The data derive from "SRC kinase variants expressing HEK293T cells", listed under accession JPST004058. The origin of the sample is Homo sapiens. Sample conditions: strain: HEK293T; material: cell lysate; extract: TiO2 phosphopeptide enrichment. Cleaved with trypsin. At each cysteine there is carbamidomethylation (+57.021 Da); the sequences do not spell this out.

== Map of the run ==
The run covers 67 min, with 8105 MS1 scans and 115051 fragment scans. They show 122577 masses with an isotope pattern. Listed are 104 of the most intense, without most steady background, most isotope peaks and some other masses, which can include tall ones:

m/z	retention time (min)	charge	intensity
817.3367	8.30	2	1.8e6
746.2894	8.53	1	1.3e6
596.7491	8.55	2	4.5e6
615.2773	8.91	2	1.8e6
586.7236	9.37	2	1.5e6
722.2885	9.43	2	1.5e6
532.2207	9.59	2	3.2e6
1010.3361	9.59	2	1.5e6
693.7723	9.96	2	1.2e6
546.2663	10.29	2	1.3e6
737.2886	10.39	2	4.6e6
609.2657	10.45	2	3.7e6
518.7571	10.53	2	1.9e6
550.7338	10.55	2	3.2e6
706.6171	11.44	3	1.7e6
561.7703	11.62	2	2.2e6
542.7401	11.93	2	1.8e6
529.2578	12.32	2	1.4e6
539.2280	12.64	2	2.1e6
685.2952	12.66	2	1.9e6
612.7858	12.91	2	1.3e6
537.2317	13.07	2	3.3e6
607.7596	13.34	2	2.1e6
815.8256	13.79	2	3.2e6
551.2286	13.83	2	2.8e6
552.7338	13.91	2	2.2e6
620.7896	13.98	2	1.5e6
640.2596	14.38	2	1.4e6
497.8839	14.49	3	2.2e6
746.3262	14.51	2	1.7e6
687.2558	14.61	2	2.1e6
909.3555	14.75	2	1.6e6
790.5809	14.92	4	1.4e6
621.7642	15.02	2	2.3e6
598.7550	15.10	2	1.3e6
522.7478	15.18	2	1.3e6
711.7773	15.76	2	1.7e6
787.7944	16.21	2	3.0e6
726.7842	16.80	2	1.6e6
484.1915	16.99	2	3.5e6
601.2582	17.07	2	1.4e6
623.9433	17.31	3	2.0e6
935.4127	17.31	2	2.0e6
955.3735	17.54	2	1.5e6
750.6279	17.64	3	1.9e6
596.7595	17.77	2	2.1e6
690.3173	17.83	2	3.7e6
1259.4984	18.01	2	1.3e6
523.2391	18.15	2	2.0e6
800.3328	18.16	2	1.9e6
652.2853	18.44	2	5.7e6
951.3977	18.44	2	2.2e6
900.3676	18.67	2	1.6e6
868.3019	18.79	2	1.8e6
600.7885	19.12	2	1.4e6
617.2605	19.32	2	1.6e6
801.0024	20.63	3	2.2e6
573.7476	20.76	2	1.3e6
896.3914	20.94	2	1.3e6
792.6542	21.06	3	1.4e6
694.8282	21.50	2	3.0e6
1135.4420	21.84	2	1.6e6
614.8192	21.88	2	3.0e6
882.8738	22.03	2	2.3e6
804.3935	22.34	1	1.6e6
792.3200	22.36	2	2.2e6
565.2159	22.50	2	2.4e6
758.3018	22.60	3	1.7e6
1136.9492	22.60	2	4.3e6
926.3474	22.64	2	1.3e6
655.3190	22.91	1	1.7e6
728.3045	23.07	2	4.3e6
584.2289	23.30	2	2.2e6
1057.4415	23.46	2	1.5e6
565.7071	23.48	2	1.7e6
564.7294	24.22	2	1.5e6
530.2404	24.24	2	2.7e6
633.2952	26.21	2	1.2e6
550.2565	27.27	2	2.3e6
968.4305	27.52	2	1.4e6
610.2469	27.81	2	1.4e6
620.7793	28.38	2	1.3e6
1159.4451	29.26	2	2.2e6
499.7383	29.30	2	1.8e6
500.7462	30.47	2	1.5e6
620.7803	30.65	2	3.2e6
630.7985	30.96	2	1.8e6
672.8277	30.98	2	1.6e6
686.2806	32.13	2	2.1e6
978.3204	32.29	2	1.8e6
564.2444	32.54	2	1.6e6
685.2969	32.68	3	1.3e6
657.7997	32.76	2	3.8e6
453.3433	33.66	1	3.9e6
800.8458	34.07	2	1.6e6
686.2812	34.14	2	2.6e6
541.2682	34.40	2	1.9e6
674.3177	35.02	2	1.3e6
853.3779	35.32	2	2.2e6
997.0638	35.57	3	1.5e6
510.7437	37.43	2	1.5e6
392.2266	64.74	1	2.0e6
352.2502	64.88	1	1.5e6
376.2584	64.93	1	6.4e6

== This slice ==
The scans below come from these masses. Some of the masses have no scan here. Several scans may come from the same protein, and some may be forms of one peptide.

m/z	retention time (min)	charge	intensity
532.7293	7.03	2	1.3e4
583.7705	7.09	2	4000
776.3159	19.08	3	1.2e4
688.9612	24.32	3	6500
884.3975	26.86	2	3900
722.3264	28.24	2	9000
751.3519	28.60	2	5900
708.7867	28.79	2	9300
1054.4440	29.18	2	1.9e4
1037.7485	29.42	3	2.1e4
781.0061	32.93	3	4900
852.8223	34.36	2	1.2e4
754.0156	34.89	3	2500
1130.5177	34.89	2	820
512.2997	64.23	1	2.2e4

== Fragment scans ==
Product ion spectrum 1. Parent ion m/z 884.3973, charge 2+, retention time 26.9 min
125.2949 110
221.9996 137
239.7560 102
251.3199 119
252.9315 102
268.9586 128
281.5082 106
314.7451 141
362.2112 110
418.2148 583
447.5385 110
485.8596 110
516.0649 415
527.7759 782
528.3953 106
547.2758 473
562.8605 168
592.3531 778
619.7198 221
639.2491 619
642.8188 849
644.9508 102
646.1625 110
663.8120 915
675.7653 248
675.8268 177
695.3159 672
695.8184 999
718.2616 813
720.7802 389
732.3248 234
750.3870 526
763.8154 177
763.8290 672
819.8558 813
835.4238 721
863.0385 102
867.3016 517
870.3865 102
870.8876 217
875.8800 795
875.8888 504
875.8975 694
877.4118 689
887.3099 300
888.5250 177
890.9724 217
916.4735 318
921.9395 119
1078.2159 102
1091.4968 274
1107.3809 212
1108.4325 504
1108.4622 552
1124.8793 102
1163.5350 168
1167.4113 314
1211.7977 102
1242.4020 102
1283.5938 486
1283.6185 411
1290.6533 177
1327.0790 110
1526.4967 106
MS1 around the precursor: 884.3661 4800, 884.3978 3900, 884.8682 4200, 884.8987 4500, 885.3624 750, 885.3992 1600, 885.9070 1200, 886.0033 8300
Marked peaks:
y3: 418.2148
y11++: 763.8290
p-H3PO4++: 835.4238
p-NH3++: 875.8800
y7: 916.4735
b8: 1108.4325
y10: 1283.6185
ID: LQY[Phospho]TEHQQLEGWR, probability 90%
Protein: Alpha-globin transcription factor CP2 (TFCP2, Q12800) (or a close relative)

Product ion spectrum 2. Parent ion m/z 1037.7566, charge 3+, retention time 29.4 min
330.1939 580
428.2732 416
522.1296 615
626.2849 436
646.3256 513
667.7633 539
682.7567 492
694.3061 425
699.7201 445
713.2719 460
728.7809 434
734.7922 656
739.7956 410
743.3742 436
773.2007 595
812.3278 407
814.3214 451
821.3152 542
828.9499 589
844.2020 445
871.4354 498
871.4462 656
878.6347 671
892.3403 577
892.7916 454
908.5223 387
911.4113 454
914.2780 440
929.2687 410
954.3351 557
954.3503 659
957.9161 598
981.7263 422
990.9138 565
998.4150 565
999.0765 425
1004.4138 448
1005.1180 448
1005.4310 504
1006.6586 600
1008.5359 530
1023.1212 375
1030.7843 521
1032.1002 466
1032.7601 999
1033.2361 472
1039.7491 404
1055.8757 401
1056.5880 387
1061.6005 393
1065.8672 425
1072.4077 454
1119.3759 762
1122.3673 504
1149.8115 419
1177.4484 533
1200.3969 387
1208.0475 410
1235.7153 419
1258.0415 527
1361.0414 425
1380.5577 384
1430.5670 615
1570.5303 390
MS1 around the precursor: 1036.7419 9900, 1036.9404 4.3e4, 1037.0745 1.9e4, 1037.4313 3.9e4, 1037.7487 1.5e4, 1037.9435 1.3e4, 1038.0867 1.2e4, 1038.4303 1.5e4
Marked peaks:
y13++: 728.7809
y7: 814.3214
y18++: 990.9138
p-NH3+++: 1032.1002
y21++: 1177.4484
b26-NH3++: 1380.5577
ID: LWAQDGSEDEPPKDSDGEDPET[Phospho]AAVGCR, probability 50%; else LWAQDGSEDEPPKDS[Phospho]DGEDPETAAVGCR, probability 5%
The doubt is over which residue is modified.
Protein: Sterile alpha motif domain-containing protein 11 (SAMD11, Q96NU1), if the peptide is right

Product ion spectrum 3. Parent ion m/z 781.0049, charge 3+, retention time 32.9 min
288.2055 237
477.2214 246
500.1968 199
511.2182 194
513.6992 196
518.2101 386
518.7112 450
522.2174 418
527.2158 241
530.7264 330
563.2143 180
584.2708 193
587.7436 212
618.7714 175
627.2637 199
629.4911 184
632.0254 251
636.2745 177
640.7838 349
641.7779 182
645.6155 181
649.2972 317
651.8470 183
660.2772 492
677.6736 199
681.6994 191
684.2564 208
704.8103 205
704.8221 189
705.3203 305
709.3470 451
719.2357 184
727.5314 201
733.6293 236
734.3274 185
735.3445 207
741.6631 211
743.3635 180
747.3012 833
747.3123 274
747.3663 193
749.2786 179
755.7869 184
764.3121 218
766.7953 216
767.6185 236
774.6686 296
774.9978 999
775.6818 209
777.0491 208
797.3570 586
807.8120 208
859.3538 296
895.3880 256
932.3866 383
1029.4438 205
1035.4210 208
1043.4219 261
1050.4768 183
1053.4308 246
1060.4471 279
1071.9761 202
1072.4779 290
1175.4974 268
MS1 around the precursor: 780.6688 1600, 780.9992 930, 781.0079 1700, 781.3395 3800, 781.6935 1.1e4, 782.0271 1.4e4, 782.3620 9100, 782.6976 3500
Marked peaks:
y2: 288.2055
b8-H2O++: 518.2101
b8-H2O++ isotope: 518.7112
y8-NH3++: 522.2174
b8++: 527.2158
y8++: 530.7264
y9++: 587.7436
b10++: 640.7838
y4: 660.2772
b11++: 704.8103
b6: 709.3470
y5: 747.3123
p-H2O+++: 774.6686
p-NH3+++: 774.9978
b13++: 797.3570
y12-NH3++: 807.8120
y7: 932.3866
b8-H2O: 1035.4210
y8-NH3: 1043.4219
b8: 1053.4308
y8: 1060.4471
ID: LHDETLTY[Phospho]LNQGQSY[Phospho]EIR as its M+1 isotope, probability 75%
Protein: Alpha-globin transcription factor CP2 (TFCP2, Q12800) (or a close relative), if the peptide is right

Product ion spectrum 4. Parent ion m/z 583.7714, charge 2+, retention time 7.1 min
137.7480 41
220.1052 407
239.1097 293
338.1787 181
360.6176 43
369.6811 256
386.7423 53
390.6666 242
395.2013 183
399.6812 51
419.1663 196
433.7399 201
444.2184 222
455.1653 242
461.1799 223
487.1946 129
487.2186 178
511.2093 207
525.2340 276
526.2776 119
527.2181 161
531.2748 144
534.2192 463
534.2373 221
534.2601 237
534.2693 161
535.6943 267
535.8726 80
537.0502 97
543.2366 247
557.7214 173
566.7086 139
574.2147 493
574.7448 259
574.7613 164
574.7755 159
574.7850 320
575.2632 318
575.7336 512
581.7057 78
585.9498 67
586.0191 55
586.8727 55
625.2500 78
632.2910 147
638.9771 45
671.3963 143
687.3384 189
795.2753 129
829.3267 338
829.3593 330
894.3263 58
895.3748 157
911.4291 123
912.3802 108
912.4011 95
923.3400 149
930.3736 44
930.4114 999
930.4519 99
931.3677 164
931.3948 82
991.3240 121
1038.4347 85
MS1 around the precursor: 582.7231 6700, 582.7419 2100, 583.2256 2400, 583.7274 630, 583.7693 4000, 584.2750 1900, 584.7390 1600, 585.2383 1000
Marked peaks:
b3: 338.1787
b4: 395.2013
int. TGER: 444.2184
y3: 487.1946
y8-H2O++: 525.2340
y8++: 534.2373
p-H2O++: 574.7613
p-NH3++: 575.2632
y6: 829.3593
y7-H2O: 912.4011
y7: 930.4114
ID: VHTGERPY[Phospho]K, probability 90%
Protein: Isoform 2 of Zinc finger protein 548 (ZNF548, Q8NEK5-2) (or a close relative)

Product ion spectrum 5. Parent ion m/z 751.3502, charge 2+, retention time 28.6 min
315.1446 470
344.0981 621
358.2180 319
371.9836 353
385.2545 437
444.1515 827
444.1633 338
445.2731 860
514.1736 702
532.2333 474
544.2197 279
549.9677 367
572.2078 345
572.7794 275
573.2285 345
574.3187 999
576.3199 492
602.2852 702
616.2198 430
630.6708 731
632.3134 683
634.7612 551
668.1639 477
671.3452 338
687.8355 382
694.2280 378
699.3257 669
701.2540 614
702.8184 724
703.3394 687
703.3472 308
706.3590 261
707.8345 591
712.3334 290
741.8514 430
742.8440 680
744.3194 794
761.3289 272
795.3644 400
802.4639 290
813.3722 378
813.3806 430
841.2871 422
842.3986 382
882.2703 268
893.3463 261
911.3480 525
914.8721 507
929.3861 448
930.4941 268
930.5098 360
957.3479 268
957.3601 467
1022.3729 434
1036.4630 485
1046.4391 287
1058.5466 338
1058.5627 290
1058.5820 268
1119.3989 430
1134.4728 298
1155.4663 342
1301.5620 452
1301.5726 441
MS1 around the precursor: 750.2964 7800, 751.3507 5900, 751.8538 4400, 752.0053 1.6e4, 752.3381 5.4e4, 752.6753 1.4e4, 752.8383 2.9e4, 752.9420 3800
Marked peaks:
b3: 444.1515
y4: 445.2731
a4: 544.2197
b4: 572.2078
y5: 574.3187
y11-NH3++: 699.3257
b5: 701.2540
y11++: 707.8345
p-NH3++: 742.8440
b7-NH3: 911.3480
y8: 930.4941
y9: 1058.5466
y10: 1301.5726
ID: SLY[Phospho]QENLEAQVK, probability 99%
Protein: Claspin (CLSPN, Q9HAW4)

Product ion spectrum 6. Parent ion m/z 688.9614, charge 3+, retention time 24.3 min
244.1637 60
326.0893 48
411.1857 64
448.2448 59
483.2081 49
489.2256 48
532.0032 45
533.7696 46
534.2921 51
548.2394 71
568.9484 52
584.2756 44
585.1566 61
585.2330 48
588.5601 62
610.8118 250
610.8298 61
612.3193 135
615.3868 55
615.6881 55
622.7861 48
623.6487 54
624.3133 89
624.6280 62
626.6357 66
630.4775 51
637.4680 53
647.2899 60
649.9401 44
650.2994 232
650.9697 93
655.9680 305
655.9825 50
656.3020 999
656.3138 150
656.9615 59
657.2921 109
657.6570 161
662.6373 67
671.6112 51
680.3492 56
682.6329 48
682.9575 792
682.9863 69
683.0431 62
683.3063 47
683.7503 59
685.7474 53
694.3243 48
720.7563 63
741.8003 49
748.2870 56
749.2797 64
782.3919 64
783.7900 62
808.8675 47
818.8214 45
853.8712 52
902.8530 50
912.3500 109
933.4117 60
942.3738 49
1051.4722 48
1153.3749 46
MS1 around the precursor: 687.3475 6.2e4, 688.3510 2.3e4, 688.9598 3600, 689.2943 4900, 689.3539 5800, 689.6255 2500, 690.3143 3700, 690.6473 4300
Marked peaks:
y2: 244.1637
y8++: 448.2448
y10++: 533.7696
y12++: 610.8118
p-H3PO4+++: 656.3020
p-H2O+++: 682.9575
y13++: 694.3243
b13-H3PO4++: 741.8003
y7: 782.3919
b16-NH3++: 902.8530
b10-NH3: 1153.3749
ID: ERS[Phospho]PQS[Phospho]PGGNICHLGAPK, probability 90%
Protein: Zinc finger protein 576 (ZNF576, Q9H609)

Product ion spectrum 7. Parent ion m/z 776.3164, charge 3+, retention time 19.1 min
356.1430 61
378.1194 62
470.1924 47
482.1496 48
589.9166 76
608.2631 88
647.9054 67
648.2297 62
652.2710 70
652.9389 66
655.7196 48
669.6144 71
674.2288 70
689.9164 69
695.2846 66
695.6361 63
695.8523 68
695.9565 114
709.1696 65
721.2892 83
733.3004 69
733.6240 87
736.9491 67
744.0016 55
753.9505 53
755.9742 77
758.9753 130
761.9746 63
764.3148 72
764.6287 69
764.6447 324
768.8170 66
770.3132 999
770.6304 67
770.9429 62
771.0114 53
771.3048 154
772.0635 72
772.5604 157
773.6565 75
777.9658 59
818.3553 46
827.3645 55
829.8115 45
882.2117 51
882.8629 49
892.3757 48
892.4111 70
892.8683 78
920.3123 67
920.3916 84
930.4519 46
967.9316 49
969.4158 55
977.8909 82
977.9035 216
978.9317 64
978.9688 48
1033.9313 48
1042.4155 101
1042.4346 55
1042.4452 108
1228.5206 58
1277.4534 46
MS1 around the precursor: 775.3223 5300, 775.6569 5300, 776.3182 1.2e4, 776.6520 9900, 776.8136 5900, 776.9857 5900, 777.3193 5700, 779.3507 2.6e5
Marked peaks:
y16+++: 652.2710
b6: 674.2288
y17+++: 695.2846
y18+++: 733.3004
p-H2O+++: 770.3132
p-NH3+++: 770.6304
y13-H2O++: 818.3553
y13++: 827.3645
y14-H2O++: 882.8629
y15++: 920.3916
y8: 930.4519
y16++: 977.9035
y17-NH3++: 1033.9313
y17++: 1042.4155
ID: ENEN[Deamidated]GEY[Phospho]TEHLHSASCQIK, probability 45%
Protein: Alpha-globin transcription factor CP2 (TFCP2, Q12800), if the peptide is right

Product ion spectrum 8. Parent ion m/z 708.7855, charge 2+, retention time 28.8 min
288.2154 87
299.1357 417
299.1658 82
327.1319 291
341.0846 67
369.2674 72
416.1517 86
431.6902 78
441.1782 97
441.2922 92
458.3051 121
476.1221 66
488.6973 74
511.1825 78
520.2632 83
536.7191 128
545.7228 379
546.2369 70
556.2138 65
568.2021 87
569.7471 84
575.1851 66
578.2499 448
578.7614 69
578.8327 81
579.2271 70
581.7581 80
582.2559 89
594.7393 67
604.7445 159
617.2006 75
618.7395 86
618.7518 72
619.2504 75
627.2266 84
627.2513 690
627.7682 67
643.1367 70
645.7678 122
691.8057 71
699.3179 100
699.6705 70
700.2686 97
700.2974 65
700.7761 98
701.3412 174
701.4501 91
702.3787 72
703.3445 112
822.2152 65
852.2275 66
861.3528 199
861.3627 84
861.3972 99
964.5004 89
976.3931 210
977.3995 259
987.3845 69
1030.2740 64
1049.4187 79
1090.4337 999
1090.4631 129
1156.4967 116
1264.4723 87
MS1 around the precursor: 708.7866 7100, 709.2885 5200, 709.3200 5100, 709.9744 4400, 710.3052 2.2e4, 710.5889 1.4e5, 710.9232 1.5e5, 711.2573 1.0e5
Marked peaks:
a2: 299.1357
b2: 327.1319
b3: 441.1782
y4: 458.3051
y7++: 488.6973
y8-H2O++: 536.7191
y8++: 545.7228
y9-NH3++: 618.7395
y9++: 627.2513
p-NH3++: 700.2686
p-NH3++ isotope: 700.7761
y5: 701.3412
y6: 861.3627
y7: 976.3931
y8: 1090.4337
ID: YYNDCY[Phospho]AVLR, probability 99%
Protein: PRKCA-binding protein (PICK1, Q9NRD5)

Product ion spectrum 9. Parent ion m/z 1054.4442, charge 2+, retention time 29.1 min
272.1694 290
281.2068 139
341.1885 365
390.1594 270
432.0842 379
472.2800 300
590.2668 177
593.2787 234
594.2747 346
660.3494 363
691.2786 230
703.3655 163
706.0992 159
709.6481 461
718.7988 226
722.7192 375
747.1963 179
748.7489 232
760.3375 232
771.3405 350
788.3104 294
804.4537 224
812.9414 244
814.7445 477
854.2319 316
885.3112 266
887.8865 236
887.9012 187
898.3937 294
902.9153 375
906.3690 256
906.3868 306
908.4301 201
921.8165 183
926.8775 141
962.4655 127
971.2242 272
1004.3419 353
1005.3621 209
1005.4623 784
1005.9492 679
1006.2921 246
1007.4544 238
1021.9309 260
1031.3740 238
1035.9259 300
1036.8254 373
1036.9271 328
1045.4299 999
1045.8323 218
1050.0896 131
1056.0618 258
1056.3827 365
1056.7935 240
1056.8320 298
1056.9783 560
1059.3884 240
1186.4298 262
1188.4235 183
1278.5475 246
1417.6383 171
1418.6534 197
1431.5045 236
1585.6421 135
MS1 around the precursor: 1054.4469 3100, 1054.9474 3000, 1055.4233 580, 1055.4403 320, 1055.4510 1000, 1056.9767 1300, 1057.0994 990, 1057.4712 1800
Marked peaks:
y2: 272.1694
y4: 472.2800
b6-H3PO4: 593.2787
y6: 660.3494
b7: 788.3104
y9: 962.4655
p-H3PO4++: 1005.4623
b9: 1031.3740
p-H2O++: 1045.4299
y13: 1417.6383
y13 isotope: 1418.6534
b13-NH3: 1431.5045
ID: EHSGLS[Phospho]PQDDTNSGMSIPR, probability 50%; else EHS[Phospho]GLSPQDDTNSGMSIPR, probability 40%
The doubt is over which residue is modified.
Protein: Nuclear receptor coactivator 1 (NCOA1, Q15788)

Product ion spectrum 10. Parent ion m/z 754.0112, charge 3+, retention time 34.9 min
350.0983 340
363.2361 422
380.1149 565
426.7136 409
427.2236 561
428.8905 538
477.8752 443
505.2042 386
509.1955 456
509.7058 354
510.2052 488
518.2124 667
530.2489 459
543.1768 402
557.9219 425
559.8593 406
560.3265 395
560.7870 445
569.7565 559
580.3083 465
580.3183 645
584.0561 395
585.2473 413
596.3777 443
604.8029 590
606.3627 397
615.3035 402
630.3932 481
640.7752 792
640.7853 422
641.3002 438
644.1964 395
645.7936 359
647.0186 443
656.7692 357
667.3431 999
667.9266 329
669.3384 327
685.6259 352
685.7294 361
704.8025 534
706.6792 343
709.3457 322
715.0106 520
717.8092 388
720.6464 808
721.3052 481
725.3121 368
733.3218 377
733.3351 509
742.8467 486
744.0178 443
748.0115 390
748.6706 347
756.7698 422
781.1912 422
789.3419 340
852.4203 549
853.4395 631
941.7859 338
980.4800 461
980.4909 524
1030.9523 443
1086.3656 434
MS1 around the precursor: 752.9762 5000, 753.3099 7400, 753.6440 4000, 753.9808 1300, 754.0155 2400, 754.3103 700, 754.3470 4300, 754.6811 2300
Marked peaks:
y7++: 426.7136
b8-H2O++: 518.2124
y4: 580.3083
b10++: 640.7853
y5: 667.3431
b6: 709.3457
b12++: 733.3218
p-H2O+++: 748.0115
y7: 852.4203
y8: 980.4800
ID: LHDETLTY[Phospho]LNQGQSYEIR, probability 90%
Protein: Alpha-globin transcription factor CP2 (TFCP2, Q12800) (or a close relative)

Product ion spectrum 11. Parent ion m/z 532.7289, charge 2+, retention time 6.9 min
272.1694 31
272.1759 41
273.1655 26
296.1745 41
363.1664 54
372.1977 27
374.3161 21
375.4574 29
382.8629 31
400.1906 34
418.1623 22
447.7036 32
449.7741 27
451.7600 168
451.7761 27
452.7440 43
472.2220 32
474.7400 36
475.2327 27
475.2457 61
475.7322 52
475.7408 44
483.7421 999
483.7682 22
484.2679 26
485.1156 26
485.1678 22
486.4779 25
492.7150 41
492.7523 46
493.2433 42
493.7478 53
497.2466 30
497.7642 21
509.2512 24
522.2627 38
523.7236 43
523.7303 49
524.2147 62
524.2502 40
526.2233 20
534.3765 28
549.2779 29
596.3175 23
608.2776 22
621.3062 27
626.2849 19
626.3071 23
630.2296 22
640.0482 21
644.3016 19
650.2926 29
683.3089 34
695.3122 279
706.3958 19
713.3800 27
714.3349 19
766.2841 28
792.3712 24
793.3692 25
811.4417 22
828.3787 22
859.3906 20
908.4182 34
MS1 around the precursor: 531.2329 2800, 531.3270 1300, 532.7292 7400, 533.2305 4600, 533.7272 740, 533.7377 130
Marked peaks:
y2: 272.1694
a3: 372.1977
b3: 400.1906
p-H3PO4++: 483.7421
b4: 497.2466
p-H2O++: 523.7236
p-NH3++: 524.2147
b5-H2O: 608.2776
b5: 626.2849
b6-H3PO4: 695.3122
b7-H3PO4: 792.3712
ID: RNEPES[Phospho]PR, probability 99%
Protein: Pre-mRNA-splicing factor ATP-dependent RNA helicase PRP16 (DHX38, Q92620)

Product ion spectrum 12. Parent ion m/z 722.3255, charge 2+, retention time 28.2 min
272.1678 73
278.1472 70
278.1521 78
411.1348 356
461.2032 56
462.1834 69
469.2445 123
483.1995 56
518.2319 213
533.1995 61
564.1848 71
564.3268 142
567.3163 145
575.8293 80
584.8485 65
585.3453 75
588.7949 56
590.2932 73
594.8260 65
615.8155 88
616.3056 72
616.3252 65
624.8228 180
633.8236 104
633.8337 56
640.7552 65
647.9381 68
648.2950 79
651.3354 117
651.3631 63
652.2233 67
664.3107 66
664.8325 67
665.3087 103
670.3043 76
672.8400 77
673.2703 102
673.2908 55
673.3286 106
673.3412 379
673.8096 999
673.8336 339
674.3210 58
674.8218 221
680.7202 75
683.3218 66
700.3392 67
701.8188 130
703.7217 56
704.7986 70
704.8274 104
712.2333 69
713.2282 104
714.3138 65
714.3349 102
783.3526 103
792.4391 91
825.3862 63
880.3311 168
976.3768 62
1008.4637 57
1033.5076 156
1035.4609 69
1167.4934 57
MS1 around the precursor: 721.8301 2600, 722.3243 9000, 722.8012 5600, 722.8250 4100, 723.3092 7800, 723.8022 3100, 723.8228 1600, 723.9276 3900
Marked peaks:
y2: 278.1521
b3: 411.1348
b9-H3PO4++: 469.2445
b9++: 518.2319
b11-NH3++: 640.7552
y11-NH3++: 670.3043
p-H3PO4++: 673.3286
y9: 1033.5076
b9: 1035.4609
ID: SRS[Phospho]PPTSELMMK, probability 55%; else S[Phospho]RSPPTSELMMK, probability 35%
The doubt is over which residue is modified.
Protein: Centrosomal P4.1-associated protein (CPAP, Q9HC77)

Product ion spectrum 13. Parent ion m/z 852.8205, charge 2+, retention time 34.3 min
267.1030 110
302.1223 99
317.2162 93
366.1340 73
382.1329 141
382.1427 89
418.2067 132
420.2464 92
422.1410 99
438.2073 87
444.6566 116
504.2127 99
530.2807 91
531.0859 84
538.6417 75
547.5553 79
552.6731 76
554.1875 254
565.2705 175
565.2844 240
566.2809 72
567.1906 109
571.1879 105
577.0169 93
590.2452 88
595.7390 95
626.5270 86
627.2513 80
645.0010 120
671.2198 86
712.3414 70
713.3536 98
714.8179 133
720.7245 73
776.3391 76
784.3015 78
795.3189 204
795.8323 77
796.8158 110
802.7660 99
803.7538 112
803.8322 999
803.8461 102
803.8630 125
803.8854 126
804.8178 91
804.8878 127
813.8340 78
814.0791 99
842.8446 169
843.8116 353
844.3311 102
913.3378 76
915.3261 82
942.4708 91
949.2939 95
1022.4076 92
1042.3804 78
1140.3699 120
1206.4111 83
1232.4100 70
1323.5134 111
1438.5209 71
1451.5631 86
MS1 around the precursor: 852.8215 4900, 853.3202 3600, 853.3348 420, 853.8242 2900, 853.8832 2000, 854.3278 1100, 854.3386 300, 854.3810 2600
Marked peaks:
b3: 382.1329
y3: 418.2067
b5: 554.1875
y4: 565.2705
y5: 712.3414
y13++: 784.3015
p-H3PO4++: 803.8322
p-H2O++: 843.8116
b10-H3PO4: 1042.3804
b10: 1140.3699
y11: 1323.5134
y12: 1438.5209
b13-H3PO4: 1451.5631
ID: HEDGDS[Phospho]NGTFFVYH, probability 85%; else HEDGDSNGT[Phospho]FFVYH, probability 10%
The doubt is over which residue is modified.
Protein: Alpha-globin transcription factor CP2 (TFCP2, Q12800)

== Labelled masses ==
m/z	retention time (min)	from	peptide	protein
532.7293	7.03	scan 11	RNEPES[Phospho]PR	DHX38
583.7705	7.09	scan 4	VHTGERPY[Phospho]K	ZNF548 (or a close relative)
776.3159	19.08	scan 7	ENEN[Deamidated]GEY[Phospho]TEHLHSASCQIK (only a guess)	TFCP2, if the peptide is right
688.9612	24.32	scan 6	ERS[Phospho]PQS[Phospho]PGGNICHLGAPK	ZNF576
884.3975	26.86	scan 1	LQY[Phospho]TEHQQLEGWR	TFCP2 (or a close relative)
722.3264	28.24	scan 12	SRS[Phospho]PPTSELMMK (site uncertain)	CPAP
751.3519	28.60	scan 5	SLY[Phospho]QENLEAQVK	CLSPN
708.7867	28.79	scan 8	YYNDCY[Phospho]AVLR	PICK1
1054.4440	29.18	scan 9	EHSGLS[Phospho]PQDDTNSGMSIPR (site uncertain)	NCOA1
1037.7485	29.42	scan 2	LWAQDGSEDEPPKDSDGEDPET[Phospho]AAVGCR (uncertain)	SAMD11, if the peptide is right
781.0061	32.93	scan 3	LHDETLTY[Phospho]LNQGQSY[Phospho]EIR as its M+1 isotope (uncertain)	TFCP2 (or a close relative), if the peptide is right
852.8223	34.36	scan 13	HEDGDS[Phospho]NGTFFVYH (site uncertain)	TFCP2
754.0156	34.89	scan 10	LHDETLTY[Phospho]LNQGQSYEIR	TFCP2 (or a close relative)
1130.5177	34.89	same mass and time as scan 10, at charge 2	LHDETLTY[Phospho]LNQGQSYEIR	TFCP2 (or a close relative)
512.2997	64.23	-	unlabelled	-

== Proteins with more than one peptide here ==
- Scans 1, 10 and 13: 3 peptides of Alpha-globin transcription factor CP2 (TFCP2, Q12800). These scans cover residues 81-98, 129-141 and 415-428 of its 502 residues. 2 of the peptides could also come from a close relative. Scans 3 and 7 may belong here too.